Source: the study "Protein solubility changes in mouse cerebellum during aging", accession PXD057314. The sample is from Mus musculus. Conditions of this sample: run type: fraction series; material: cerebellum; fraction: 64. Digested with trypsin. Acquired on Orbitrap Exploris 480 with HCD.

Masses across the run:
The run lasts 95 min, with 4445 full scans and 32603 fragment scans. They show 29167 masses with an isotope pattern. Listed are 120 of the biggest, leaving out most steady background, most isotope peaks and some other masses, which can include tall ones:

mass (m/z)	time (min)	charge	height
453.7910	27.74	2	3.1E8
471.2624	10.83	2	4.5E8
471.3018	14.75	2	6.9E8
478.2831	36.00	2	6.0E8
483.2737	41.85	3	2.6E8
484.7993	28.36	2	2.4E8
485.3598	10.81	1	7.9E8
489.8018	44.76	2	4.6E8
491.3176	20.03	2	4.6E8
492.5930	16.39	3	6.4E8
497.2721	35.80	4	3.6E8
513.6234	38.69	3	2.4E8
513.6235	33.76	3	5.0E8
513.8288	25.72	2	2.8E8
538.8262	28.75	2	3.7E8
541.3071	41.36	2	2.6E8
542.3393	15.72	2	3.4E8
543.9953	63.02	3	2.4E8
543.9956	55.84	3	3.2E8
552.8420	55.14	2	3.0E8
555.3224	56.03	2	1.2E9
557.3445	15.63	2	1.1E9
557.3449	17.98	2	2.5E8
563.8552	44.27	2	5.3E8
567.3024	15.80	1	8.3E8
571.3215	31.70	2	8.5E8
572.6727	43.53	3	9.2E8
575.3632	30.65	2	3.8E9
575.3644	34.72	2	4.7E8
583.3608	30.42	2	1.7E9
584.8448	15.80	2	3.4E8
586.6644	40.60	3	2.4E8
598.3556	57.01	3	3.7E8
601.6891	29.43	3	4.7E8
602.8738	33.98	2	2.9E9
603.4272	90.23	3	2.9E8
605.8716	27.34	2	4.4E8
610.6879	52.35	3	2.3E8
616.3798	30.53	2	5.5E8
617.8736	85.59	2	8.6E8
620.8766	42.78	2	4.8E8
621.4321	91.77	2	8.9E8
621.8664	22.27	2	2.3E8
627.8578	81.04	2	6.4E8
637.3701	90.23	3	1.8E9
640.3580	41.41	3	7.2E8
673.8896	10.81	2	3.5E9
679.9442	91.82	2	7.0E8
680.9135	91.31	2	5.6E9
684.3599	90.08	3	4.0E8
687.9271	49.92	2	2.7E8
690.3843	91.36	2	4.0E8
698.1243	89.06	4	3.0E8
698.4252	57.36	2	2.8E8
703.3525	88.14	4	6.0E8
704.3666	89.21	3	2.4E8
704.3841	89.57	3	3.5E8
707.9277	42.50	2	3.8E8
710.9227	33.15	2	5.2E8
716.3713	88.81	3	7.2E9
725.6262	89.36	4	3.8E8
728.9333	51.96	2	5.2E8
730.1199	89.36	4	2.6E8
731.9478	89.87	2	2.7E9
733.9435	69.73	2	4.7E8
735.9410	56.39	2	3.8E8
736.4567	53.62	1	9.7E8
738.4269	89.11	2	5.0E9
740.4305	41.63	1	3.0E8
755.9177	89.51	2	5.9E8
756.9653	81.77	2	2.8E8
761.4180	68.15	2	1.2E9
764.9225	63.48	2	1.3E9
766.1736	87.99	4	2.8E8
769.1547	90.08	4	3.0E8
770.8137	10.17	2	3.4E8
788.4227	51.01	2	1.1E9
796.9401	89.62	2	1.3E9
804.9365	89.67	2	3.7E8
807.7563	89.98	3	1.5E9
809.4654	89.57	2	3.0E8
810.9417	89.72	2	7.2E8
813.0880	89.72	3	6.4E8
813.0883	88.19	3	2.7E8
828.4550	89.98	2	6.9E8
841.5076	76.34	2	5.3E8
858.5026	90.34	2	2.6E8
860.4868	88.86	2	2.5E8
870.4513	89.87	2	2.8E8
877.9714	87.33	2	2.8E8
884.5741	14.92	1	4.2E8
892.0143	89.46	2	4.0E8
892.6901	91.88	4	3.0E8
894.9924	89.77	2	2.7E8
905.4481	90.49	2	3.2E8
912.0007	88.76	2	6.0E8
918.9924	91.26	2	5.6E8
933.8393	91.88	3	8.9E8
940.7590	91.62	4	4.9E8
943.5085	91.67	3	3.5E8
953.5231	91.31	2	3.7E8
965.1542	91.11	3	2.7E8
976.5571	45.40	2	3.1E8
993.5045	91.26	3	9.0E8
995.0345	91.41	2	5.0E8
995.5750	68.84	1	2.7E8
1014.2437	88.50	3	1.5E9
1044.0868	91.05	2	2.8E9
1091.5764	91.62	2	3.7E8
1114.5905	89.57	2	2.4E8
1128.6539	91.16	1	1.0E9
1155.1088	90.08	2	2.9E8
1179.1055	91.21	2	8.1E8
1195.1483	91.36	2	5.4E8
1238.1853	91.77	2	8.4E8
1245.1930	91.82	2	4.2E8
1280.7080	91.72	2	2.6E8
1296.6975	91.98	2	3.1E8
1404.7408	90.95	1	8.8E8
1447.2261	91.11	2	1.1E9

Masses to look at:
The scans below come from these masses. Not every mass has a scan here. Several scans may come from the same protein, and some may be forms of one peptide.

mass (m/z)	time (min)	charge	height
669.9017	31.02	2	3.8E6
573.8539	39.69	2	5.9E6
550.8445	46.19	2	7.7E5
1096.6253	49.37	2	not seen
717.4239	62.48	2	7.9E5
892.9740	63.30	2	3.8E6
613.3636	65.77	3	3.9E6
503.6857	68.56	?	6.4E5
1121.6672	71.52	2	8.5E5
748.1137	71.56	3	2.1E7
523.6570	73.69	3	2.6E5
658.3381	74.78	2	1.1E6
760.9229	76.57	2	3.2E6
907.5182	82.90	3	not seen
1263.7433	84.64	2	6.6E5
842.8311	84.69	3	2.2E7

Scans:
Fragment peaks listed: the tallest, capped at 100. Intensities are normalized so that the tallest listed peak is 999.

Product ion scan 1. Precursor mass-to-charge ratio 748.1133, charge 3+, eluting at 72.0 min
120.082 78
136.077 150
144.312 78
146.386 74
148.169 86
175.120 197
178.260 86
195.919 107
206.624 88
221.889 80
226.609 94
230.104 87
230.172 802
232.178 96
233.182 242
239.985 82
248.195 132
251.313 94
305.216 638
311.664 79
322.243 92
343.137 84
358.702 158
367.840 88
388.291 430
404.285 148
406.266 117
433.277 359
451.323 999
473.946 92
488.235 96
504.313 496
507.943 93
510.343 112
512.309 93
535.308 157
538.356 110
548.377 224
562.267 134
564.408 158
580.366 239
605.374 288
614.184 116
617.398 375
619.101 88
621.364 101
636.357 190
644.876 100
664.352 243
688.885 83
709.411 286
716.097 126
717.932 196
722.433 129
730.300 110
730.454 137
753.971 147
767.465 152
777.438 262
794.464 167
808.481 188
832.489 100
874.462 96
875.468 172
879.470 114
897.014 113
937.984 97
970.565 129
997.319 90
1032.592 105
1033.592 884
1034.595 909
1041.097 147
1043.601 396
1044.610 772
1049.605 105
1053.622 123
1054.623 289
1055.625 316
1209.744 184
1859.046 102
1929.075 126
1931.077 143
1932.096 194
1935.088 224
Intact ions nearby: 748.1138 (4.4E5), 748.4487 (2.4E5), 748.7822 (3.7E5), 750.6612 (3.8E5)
Match: [+304.2071]-TEELK[+304.2071]PQVEEK[+304.2071]
Assignment confidence: 99%
Peak identities: 305.216 -> intact tag | 406.266 -> b1+ | 451.323 -> y1+ | 535.308 -> b2+ | 580.366 -> y2+ | 605.374 -> b5++ | 636.357 -> a3+ | 664.352 -> b3+ | 709.411 -> y3+ | 717.932 -> b7++ | 767.465 -> b8++ | 777.438 -> b4+ | 808.481 -> y4+ | 1033.592 -> y6+ | 1034.595 -> y6+ M+1 | 1209.744 -> b5+

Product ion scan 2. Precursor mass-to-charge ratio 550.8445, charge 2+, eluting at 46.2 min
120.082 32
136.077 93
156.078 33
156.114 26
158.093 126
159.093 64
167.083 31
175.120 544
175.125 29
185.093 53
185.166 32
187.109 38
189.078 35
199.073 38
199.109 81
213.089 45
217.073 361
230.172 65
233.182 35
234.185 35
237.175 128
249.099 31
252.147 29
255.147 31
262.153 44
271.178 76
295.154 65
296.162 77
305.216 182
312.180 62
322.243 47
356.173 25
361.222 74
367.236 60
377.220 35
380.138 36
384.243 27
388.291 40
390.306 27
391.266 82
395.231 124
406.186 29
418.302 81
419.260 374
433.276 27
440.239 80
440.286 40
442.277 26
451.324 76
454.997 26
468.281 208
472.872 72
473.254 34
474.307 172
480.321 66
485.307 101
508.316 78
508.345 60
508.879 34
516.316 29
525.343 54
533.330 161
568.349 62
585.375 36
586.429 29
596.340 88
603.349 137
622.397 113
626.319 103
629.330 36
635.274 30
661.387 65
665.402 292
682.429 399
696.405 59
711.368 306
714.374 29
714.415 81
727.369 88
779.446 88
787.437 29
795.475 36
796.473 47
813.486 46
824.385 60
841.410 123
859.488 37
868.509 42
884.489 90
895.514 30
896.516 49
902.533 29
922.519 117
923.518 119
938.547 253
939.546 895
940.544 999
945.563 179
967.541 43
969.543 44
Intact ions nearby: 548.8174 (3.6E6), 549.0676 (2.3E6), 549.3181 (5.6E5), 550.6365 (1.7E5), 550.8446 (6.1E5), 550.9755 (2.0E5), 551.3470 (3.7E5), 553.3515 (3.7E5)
Match: [+304.2071]-NPPTVLR
Assignment confidence: 95%
Peak identities: 158.093 -> y1-NH3+ | 175.120 -> y1+ | 271.178 -> y2-NH3+ | 296.162 -> internal-PPT | 305.216 -> intact tag | 391.266 -> a1+ | 395.231 -> internal-PPTV | 419.260 -> b1+ | 508.316 -> internal-PPTVL | 516.316 -> b2+ | 568.349 -> y5-NH3+ | 585.375 -> y5+ | 596.340 -> b3-NH3+ | 665.402 -> y6-NH3+ | 682.429 -> y6+ | 696.405 -> b4-H2O+ | 714.415 -> b4+ | 795.475 -> b5-H2O+ | 813.486 -> b5+

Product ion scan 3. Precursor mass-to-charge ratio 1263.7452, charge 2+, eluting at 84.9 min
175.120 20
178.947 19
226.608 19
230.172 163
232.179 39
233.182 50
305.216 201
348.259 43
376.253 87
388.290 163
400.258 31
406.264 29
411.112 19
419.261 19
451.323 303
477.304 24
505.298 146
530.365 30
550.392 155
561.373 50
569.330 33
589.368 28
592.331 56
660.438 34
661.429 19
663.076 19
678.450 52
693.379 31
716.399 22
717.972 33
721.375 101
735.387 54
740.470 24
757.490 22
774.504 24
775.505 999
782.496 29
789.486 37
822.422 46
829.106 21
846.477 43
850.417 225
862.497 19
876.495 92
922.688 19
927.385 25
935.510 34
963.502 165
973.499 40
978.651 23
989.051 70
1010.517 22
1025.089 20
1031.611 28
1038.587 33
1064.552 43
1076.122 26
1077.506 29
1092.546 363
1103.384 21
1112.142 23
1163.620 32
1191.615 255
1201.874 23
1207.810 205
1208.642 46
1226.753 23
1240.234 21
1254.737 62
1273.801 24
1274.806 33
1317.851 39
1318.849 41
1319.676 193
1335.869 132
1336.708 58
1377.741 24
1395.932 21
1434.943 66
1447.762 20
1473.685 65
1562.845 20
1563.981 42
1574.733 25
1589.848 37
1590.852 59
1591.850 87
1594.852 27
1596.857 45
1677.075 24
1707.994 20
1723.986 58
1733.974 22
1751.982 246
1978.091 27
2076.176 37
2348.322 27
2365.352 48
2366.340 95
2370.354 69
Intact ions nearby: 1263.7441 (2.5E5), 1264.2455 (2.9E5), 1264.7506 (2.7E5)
Match: [+304.2071]-AESEELEVQK[+304.2071]PQVK[+304.2071]
Assignment confidence: 99%
Peak identities: 305.216 -> intact tag | 348.259 -> a1+ | 376.253 -> b1+ | 451.323 -> y1+ | 477.304 -> a2+ | 505.298 -> b2+ | 530.365 -> internal-K[+304.2071]P | 550.392 -> y2+ | 561.373 -> internal-QK[+304.2071] | 592.331 -> b3+ | 660.438 -> y3-H2O+ | 661.429 -> y3-NH3+ | 678.450 -> y3+ | 693.379 -> a4+ | 717.972 -> y7++ | 721.375 -> b4+ | 757.490 -> y4-H2O+ | 775.505 -> y4+ | 782.496 -> y8++ | 789.486 -> internal-EVQK[+304.2071] | 822.422 -> a5+ | 850.417 -> b5+ | 876.495 -> b10++ | 935.510 -> a6+ | 963.502 -> b6+ | 989.051 -> b12++ | 1038.587 -> b13++ | 1064.552 -> a7+ | 1076.122 -> y13++ | 1092.546 -> b7+ | 1163.620 -> a8+ | 1191.615 -> b8+ | 1207.810 -> y5+ | 1254.737 -> p-H2O++ | 1318.849 -> y6-NH3+ | 1319.676 -> b9+ | 1335.869 -> y6+ | 1434.943 -> y7+ | 1563.981 -> y8+ | 1677.075 -> y9+ | 1723.986 -> a10+ | 1733.974 -> b10-H2O+ | 1751.982 -> b10+ | 2076.176 -> b13+

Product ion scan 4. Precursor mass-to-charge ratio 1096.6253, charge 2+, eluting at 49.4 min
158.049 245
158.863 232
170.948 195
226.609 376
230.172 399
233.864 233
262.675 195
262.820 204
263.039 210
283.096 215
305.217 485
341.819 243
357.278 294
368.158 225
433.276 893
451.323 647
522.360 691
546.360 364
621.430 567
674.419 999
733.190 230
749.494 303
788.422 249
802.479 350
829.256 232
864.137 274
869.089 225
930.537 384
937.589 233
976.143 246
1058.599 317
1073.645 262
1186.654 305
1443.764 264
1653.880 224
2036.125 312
Match: [+304.2071]-QLQQQQQQEQVAK[+304.2071]
Assignment confidence: 99%
Peak identities: 305.217 -> intact tag | 433.276 -> b1+ | 451.323 -> y1+ | 522.360 -> y2+ | 546.360 -> b2+ | 621.430 -> y3+ | 674.419 -> b3+ | 749.494 -> y4+ | 802.479 -> b4+ | 930.537 -> b5+ | 1058.599 -> b6+ | 1186.654 -> b7+ | 1443.764 -> b9+

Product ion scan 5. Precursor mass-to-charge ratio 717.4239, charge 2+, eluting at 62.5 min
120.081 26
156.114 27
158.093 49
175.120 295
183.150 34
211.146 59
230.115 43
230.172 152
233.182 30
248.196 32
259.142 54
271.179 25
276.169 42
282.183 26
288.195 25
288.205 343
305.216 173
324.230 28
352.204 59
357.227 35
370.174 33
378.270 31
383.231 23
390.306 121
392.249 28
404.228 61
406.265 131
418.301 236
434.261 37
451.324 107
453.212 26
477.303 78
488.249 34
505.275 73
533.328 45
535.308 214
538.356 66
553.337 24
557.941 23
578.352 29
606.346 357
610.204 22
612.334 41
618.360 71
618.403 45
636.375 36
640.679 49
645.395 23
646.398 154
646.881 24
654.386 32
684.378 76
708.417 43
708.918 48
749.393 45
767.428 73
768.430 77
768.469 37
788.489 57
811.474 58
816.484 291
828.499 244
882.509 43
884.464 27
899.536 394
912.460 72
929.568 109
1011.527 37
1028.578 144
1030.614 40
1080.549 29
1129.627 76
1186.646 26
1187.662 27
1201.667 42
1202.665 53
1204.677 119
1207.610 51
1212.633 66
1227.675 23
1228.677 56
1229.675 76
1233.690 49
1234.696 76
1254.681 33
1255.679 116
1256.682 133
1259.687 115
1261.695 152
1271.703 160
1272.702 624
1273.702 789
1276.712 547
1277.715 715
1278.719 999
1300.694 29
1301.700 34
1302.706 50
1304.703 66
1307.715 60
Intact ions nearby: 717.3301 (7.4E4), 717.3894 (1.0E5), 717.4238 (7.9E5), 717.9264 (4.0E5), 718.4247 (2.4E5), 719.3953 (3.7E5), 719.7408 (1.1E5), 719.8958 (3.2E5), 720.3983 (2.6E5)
Match: [+304.2071]-TEAPLLTQTR
Assignment confidence: 99%
Peak identities: 158.093 -> y1-NH3+ | 175.120 -> y1+ | 259.142 -> y2-NH3+ | 276.169 -> y2+ | 282.183 -> internal-APL | 305.216 -> intact tag | 324.230 -> internal-PLL | 378.270 -> a1+ | 404.228 -> y3+ | 406.265 -> b1+ | 488.249 -> y4-NH3+ | 505.275 -> y4+ | 535.308 -> b2+ | 553.337 -> internal-PLLTQ | 578.352 -> a3+ | 606.346 -> b3+ | 618.360 -> y5+ | 654.386 -> internal-PLLTQT | 708.417 -> p-H2O++ | 708.918 -> p-H2O++ M+1 | 788.489 -> a5+ | 811.474 -> y7-NH3+ | 816.484 -> b5+ | 828.499 -> y7+ | 882.509 -> y8-NH3+ | 899.536 -> y8+ | 929.568 -> b6+ | 1028.578 -> y9+ | 1030.614 -> b7+

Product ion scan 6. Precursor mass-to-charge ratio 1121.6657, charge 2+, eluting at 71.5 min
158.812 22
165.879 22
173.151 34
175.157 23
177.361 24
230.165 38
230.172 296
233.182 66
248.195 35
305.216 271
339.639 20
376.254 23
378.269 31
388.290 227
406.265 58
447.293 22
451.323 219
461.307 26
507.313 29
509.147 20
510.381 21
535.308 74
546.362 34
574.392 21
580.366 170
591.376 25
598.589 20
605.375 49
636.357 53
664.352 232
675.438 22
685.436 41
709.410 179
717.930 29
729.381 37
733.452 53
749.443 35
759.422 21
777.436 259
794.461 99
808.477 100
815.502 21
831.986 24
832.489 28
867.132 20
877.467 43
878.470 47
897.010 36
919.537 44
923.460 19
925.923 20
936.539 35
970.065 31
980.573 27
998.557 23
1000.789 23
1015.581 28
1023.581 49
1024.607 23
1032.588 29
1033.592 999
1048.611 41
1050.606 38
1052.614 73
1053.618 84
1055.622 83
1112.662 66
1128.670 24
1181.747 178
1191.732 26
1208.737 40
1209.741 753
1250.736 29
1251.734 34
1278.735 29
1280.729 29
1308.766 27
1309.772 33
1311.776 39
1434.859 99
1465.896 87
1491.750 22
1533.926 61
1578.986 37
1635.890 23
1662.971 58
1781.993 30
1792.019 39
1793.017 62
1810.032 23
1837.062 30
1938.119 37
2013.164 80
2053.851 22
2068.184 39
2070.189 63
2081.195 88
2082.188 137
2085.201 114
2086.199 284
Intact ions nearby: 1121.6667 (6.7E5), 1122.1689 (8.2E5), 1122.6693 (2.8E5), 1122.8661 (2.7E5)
Same neutral mass as scan 1, in a different charge state. Shared peaks include scan 1's b5+, b5++, b7++, y1+, y2+, y3+, y4+ and y6+.
Match: [+304.2071]-TEELK[+304.2071]PQVEEK[+304.2071]
Assignment confidence: 99%
Peak identities: 305.216 -> intact tag | 378.269 -> a1+ | 406.265 -> b1+ | 451.323 -> y1+ | 507.313 -> a2+ | 535.308 -> b2+ | 580.366 -> y2+ | 605.375 -> b5++ | 636.357 -> a3+ | 664.352 -> b3+ | 675.438 -> internal-ELK[+304.2071] | 709.410 -> y3+ | 717.930 -> b7++ | 733.452 -> y7++ | 749.443 -> a4+ | 759.422 -> b4-H2O+ | 777.436 -> b4+ | 808.477 -> y4+ | 831.986 -> b9++ | 832.489 -> b9++ M+1 | 936.539 -> y5+ | 1015.581 -> y6-H2O+ | 1033.592 -> y6+ | 1112.662 -> p-H2O++ | 1181.747 -> a5+ | 1191.732 -> b5-H2O+ | 1209.741 -> b5+ | 1434.859 -> b7+ | 1465.896 -> y7+ | 1533.926 -> b8+ | 1578.986 -> y8+ | 1662.971 -> b9+ | 1792.019 -> b10+ | 1793.017 -> b10+ M+1 | 1837.062 -> y10+

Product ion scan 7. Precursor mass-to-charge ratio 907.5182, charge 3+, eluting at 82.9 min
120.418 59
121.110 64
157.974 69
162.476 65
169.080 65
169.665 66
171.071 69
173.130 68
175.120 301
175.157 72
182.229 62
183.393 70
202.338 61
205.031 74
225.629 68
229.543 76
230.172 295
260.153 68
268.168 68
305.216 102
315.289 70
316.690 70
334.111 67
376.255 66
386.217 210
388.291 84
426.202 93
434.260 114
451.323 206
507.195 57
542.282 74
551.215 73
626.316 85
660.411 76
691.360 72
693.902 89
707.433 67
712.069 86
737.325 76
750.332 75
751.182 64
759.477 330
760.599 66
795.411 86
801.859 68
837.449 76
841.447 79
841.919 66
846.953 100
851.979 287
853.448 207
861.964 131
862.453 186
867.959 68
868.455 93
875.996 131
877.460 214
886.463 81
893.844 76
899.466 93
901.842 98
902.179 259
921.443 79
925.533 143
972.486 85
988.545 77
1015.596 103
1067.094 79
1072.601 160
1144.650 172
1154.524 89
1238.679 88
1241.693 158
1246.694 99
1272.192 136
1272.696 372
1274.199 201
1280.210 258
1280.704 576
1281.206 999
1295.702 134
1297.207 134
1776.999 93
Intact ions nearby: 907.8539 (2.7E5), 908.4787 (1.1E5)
Match: [+304.2071]-EQEAK[+304.2071]REPVGNDVATILSR
Assignment confidence: 90%
Peak identities: 175.120 -> y1+ | 305.216 -> intact tag | 434.260 -> b1+ | 660.411 -> y6+ | 691.360 -> b3+ | 759.477 -> y7+ | 901.842 -> p-NH3+++ | 902.179 -> p-NH3+++ M+1 | 988.545 -> y9+ | 1015.596 -> y16++ | 1144.650 -> y11+ | 1241.693 -> y12+

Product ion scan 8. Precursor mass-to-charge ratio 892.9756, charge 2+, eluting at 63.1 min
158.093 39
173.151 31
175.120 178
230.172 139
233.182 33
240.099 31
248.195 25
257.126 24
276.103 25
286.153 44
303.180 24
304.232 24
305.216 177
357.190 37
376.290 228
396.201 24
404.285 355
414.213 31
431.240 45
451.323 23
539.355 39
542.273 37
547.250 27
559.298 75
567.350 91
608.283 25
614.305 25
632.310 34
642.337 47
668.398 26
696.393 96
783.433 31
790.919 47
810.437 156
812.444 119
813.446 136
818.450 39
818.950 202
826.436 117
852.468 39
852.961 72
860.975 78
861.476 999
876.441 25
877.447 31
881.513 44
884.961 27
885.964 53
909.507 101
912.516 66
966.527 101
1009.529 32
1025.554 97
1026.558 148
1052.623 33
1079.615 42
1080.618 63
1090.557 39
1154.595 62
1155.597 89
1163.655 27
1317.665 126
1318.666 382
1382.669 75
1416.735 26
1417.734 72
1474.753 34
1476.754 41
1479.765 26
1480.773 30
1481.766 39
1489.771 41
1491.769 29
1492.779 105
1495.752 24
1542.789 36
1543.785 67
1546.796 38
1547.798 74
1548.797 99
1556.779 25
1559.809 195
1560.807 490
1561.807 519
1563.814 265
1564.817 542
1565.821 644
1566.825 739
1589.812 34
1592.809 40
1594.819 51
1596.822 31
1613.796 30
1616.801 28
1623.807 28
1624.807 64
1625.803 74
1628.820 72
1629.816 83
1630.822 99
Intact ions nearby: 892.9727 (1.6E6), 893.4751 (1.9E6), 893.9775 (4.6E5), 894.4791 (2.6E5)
Match: [+304.2071]-VYENVGLM[+15.9949]QQQR
Assignment confidence: 99%
Peak identities: 158.093 -> y1-NH3+ | 175.120 -> y1+ | 286.153 -> y2-NH3+ | 303.180 -> y2+ | 305.216 -> intact tag | 376.290 -> a1+ | 404.285 -> b1+ | 414.213 -> y3-NH3+ | 431.240 -> y3+ | 539.355 -> a2+ | 542.273 -> y4-NH3+ | 559.298 -> y4+ | 567.350 -> b2+ | 642.337 -> y5-CH4SO+ | 668.398 -> a3+ | 696.393 -> b3+ | 810.437 -> b4+ | 812.444 -> y7-CH4SO+ | 860.975 -> p-CH4SO++ | 876.441 -> y7+ | 881.513 -> a5+ | 909.507 -> b5+ | 966.527 -> b6+ | 1025.554 -> y9-CH4SO+ | 1079.615 -> b7+ | 1154.595 -> y10-CH4SO+ | 1317.665 -> y11-CH4SO+ | 1592.809 -> b11-H2O+

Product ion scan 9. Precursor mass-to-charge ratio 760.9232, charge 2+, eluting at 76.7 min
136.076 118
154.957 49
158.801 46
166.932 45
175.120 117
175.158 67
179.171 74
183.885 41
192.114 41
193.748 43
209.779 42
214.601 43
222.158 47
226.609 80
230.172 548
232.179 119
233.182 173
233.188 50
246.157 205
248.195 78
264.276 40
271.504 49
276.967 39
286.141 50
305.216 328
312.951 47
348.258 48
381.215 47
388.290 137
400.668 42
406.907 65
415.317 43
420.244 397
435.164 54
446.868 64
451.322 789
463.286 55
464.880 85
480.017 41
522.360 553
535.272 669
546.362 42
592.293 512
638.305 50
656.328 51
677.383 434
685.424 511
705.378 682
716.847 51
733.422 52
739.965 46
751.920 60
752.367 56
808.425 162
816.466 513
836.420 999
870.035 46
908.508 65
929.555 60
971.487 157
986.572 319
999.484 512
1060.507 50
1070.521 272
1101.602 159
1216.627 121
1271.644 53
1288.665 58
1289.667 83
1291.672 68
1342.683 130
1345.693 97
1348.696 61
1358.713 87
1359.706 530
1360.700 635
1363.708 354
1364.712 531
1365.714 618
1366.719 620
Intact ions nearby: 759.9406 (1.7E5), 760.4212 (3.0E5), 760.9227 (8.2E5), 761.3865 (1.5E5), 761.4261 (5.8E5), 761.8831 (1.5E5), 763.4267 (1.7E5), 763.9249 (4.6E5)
Match: [+304.2071]-DDGIMYAK[+304.2071]
Assignment confidence: 99%
Peak identities: 136.076 -> imm. Y | 286.141 -> internal-DGI | 305.216 -> intact tag | 420.244 -> b1+ | 451.322 -> y1+ | 522.360 -> y2+ | 535.272 -> b2+ | 592.293 -> b3+ | 677.383 -> a4+ | 685.424 -> y3+ | 705.378 -> b4+ | 751.920 -> p-H2O++ | 808.425 -> a5+ | 816.466 -> y4+ | 836.420 -> b5+ | 929.555 -> y5+ | 971.487 -> a6+ | 986.572 -> y6+ | 999.484 -> b6+ | 1070.521 -> b7+ | 1101.602 -> y7+

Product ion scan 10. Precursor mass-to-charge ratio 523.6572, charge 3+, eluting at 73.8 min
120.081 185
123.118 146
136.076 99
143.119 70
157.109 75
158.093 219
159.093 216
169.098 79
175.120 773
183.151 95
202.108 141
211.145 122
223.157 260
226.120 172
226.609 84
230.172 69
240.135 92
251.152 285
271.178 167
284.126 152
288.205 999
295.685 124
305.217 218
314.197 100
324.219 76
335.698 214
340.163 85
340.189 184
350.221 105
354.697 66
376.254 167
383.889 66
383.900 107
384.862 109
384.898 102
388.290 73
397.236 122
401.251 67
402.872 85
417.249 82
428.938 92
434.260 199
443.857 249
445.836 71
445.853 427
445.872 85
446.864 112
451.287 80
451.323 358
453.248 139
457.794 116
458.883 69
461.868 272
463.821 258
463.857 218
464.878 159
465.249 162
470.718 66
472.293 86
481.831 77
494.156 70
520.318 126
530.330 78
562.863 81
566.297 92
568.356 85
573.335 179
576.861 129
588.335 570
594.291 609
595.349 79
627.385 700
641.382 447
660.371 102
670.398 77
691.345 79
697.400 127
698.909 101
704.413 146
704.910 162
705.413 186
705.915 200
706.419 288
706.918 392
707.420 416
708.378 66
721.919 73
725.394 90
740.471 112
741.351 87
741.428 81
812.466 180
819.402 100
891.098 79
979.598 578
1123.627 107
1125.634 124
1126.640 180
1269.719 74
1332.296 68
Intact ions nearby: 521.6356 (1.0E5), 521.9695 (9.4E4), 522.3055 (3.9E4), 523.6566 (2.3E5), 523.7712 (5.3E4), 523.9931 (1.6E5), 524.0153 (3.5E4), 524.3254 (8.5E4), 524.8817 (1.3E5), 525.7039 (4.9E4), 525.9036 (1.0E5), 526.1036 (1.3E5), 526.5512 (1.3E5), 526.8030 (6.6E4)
Match: [+304.2071]-ERPAAIPIEIR
Assignment confidence: 99%
Peak identities: 157.109 -> y1-H2O+ | 158.093 -> y1-NH3+ | 175.120 -> y1+ | 240.135 -> internal-PAA | 271.178 -> y2-NH3+ | 288.205 -> y2+ | 295.685 -> b2++ | 305.217 -> intact tag | 314.197 -> y5++ | 335.698 -> b3-NH3++ | 340.189 -> internal-PIE | 417.249 -> y3+ | 434.260 -> b1+ | 520.318 -> b7++ | 530.330 -> y4+ | 568.356 -> y10++ | 573.335 -> b2-NH3+ | 576.861 -> b8++ | 627.385 -> y5+ | 641.382 -> b9++ | 740.471 -> y6+ | 741.428 -> b4-NH3+ | 812.466 -> b5-NH3+ | 979.598 -> y9+

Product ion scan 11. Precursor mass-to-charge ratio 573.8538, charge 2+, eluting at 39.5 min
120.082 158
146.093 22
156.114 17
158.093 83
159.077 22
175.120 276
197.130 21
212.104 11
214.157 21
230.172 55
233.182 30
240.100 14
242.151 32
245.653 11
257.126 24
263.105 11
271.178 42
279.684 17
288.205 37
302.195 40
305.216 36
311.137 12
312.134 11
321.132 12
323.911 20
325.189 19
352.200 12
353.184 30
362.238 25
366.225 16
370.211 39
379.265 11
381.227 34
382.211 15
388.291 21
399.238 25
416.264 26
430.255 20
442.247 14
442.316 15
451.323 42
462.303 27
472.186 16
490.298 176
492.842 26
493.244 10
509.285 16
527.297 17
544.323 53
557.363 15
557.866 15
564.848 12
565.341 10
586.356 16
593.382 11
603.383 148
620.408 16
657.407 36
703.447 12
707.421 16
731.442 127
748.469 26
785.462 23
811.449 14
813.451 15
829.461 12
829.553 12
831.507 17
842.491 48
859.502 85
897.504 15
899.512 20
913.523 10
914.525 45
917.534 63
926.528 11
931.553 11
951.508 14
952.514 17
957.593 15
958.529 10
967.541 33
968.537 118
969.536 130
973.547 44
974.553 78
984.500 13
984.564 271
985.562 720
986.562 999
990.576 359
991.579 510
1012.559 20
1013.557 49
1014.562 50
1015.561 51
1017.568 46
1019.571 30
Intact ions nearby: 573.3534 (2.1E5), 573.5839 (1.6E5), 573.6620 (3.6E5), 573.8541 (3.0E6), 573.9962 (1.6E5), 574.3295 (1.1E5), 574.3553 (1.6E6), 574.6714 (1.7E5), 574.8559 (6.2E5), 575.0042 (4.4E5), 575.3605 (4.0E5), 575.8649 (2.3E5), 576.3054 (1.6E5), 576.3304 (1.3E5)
Match: [+304.2071]-GQLQQLR
Assignment confidence: 99%
Peak identities: 158.093 -> y1-NH3+ | 175.120 -> y1+ | 271.178 -> y2-NH3+ | 288.205 -> y2+ | 305.216 -> intact tag | 362.238 -> b1+ | 370.211 -> internal-QLQ | 399.238 -> y3-NH3+ | 416.264 -> y3+ | 462.303 -> a2+ | 490.298 -> b2+ | 527.297 -> y4-NH3+ | 544.323 -> y4+ | 564.848 -> p-H2O++ | 565.341 -> p-NH3++ | 586.356 -> b3-NH3+ | 603.383 -> b3+ | 657.407 -> y5+ | 703.447 -> a4+ | 731.442 -> b4+ | 785.462 -> y6+ | 831.507 -> a5+ | 859.502 -> b5+

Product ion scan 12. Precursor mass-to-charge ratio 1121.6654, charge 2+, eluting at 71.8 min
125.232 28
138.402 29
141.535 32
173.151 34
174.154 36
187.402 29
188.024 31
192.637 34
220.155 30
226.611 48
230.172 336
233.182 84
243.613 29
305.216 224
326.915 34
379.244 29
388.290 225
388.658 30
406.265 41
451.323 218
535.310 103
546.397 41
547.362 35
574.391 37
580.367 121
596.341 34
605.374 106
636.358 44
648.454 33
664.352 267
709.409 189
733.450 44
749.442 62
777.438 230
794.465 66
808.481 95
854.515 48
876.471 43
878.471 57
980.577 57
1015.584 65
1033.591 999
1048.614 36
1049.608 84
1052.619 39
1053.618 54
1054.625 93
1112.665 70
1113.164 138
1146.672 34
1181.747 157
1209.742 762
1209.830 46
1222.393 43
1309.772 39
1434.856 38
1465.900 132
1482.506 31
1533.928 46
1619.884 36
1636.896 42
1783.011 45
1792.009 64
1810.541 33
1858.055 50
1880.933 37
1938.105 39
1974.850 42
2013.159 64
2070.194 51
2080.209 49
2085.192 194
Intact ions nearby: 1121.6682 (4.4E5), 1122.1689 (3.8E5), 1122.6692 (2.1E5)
The same precursor as scan 6 and at about the same time. Recurring here: scan 6's b10+, y1+, y2+, y3+, y4+, y6+, y7+ and y7++.
Match: [+304.2071]-TEELK[+304.2071]PQVEEK[+304.2071]
Assignment confidence: 99%
Peak identities: 305.216 -> intact tag | 406.265 -> b1+ | 451.323 -> y1+ | 535.310 -> b2+ | 546.397 -> internal-LK[+304.2071] | 580.367 -> y2+ | 605.374 -> b5++ | 636.358 -> a3+ | 664.352 -> b3+ | 709.409 -> y3+ | 733.450 -> y7++ | 749.442 -> a4+ | 777.438 -> b4+ | 808.481 -> y4+ | 854.515 -> y9++ | 1015.584 -> y6-H2O+ | 1033.591 -> y6+ | 1112.665 -> p-H2O++ | 1113.164 -> p-H2O++ M+1 | 1181.747 -> a5+ | 1209.742 -> b5+ | 1434.856 -> b7+ | 1465.900 -> y7+ | 1533.928 -> b8+ | 1792.009 -> b10+

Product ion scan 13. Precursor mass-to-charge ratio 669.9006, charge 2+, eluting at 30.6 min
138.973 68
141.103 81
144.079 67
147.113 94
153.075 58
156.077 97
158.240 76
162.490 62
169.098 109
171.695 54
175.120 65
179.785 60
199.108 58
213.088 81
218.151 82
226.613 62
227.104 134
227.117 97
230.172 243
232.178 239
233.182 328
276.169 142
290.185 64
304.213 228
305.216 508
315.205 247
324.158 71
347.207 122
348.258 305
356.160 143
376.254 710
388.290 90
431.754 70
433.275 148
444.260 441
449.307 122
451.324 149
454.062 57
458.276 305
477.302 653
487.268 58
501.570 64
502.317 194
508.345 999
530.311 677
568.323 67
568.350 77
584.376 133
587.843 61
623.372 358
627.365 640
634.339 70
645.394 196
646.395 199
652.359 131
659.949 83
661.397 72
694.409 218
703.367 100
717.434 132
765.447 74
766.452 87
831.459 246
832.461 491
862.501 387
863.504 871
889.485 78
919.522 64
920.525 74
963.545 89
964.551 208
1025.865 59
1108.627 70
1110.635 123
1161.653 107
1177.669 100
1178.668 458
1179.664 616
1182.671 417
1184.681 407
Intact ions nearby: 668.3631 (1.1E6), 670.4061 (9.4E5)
Match: [+304.2071]-ATPAADGK[+304.2071]
Assignment confidence: 99%
Peak identities: 305.216 -> intact tag | 348.258 -> a1+ | 376.254 -> b1+ | 431.754 -> y6++ | 449.307 -> a2+ | 451.324 -> y1+ | 477.302 -> b2+ | 508.345 -> y2+ | 623.372 -> y3+ | 645.394 -> b4+ | 694.409 -> y4+ | 765.447 -> y5+ | 831.459 -> b6+ | 862.501 -> y6+ | 963.545 -> y7+

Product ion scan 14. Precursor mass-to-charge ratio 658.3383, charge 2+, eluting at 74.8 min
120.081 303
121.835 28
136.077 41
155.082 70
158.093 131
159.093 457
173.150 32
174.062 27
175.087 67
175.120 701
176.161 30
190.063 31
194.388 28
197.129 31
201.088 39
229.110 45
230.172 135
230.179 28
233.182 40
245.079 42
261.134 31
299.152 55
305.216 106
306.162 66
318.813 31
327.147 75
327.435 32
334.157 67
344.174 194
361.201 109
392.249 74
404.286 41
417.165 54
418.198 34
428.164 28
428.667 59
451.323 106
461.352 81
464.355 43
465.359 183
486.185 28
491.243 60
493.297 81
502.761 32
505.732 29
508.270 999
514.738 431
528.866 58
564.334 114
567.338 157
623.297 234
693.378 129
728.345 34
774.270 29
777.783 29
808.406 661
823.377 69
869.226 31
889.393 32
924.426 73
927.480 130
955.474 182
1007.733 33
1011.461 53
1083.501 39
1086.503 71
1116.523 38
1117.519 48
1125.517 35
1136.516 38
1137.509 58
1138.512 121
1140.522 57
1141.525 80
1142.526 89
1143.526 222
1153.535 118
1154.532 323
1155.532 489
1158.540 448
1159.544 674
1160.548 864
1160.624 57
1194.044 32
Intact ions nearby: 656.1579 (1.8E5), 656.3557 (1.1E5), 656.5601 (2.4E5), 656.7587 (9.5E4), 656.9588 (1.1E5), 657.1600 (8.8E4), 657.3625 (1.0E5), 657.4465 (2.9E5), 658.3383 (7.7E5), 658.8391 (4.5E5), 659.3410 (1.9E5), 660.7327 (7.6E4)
Match: [+304.2071]-STAEDFWR
Assignment confidence: 99%
Peak identities: 120.081 -> imm. F | 158.093 -> y1-NH3+ | 159.093 -> imm. W | 175.120 -> y1+ | 201.088 -> internal-AE | 245.079 -> internal-ED | 305.216 -> intact tag | 306.162 -> internal-FW-CO | 334.157 -> internal-FW | 344.174 -> y2-NH3+ | 361.201 -> y2+ | 392.249 -> b1+ | 417.165 -> internal-TAED | 491.243 -> y3-NH3+ | 493.297 -> b2+ | 508.270 -> y3+ | 564.334 -> b3+ | 623.297 -> y4+ | 693.378 -> b4+ | 808.406 -> b5+ | 823.377 -> y6+ | 924.426 -> y7+ | 927.480 -> a6+ | 955.474 -> b6+

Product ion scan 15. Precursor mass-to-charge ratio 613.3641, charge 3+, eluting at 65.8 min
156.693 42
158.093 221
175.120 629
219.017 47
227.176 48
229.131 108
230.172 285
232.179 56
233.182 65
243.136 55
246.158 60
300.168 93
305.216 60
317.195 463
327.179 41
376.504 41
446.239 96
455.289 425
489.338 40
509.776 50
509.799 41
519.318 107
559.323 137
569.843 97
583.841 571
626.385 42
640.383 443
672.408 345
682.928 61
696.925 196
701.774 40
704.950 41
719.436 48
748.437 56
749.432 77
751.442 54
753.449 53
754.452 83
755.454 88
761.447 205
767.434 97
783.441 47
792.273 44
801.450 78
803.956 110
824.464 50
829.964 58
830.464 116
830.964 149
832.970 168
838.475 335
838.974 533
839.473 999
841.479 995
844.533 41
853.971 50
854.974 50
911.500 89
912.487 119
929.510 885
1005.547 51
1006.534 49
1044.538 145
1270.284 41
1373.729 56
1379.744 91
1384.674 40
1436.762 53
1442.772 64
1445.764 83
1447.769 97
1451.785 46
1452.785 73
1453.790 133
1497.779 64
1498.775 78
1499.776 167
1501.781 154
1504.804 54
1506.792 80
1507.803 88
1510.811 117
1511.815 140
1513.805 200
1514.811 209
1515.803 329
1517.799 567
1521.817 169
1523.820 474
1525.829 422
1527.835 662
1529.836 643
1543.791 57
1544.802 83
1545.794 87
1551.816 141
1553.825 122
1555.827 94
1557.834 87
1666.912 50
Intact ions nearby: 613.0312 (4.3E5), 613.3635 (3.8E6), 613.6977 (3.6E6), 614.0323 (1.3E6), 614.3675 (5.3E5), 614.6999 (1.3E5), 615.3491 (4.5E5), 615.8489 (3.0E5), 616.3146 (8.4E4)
Match: [+304.2071]-GK[+304.2071]DQELLEAAR
Assignment confidence: 99%
Peak identities: 158.093 -> y1-NH3+ | 175.120 -> y1+ | 229.131 -> y2-NH3+ | 246.158 -> y2+ | 300.168 -> y3-NH3+ | 305.216 -> intact tag | 317.195 -> y3+ | 446.239 -> y4+ | 455.289 -> b3++ | 519.318 -> b4++ | 559.323 -> y5+ | 583.841 -> b5++ | 640.383 -> b6++ | 672.408 -> y6+ | 696.925 -> b7++ | 761.447 -> b8++ | 783.441 -> y7-H2O+ | 801.450 -> y7+ | 911.500 -> y8-H2O+ | 912.487 -> y8-NH3+ | 929.510 -> y8+ | 1044.538 -> y9+

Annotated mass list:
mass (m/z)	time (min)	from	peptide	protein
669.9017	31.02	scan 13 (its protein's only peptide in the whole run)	[+304.2071]-ATPAADGK[+304.2071]	Cend1 (rests on one peptide)
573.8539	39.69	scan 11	[+304.2071]-GQLQQLR	Srcin1 (or a close relative)
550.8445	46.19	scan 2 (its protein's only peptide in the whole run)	[+304.2071]-NPPTVLR	Rrs1 (rests on one peptide)
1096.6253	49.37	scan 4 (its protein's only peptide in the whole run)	[+304.2071]-QLQQQQQQEQVAK[+304.2071]	Rorc (rests on one peptide)
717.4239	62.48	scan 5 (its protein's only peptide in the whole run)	[+304.2071]-TEAPLLTQTR	Scnm1 (rests on one peptide)
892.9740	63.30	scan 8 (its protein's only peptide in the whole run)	[+304.2071]-VYENVGLM[+15.9949]QQQR	Ptpn11 (rests on one peptide)
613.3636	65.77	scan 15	[+304.2071]-GK[+304.2071]DQELLEAAR	Anks1b
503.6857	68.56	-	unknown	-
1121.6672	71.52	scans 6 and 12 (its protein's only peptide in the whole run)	[+304.2071]-TEELK[+304.2071]PQVEEK[+304.2071]	G3bp2 (rests on one peptide)
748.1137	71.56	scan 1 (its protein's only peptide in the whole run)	[+304.2071]-TEELK[+304.2071]PQVEEK[+304.2071]	G3bp2 (rests on one peptide)
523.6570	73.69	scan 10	[+304.2071]-ERPAAIPIEIR	Stk38l
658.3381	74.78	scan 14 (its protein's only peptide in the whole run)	[+304.2071]-STAEDFWR	Ptprz1 (rests on one peptide)
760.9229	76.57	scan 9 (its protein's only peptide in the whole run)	[+304.2071]-DDGIMYAK[+304.2071]	Nceh1 (rests on one peptide)
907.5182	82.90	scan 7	[+304.2071]-EQEAK[+304.2071]REPVGNDVATILSR	Wasf3
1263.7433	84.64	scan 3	[+304.2071]-AESEELEVQK[+304.2071]PQVK[+304.2071]	Srcin1
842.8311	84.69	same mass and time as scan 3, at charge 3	[+304.2071]-AESEELEVQK[+304.2071]PQVK[+304.2071]	Srcin1

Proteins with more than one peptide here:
- Scans 3 and 11: 2 peptides of SRC kinase signaling inhibitor 1 (Srcin1, Q9QWI6). These scans cover residues 733-739 and 1108-1121 of its 1250 residues. 1 of the peptides could also come from a close relative.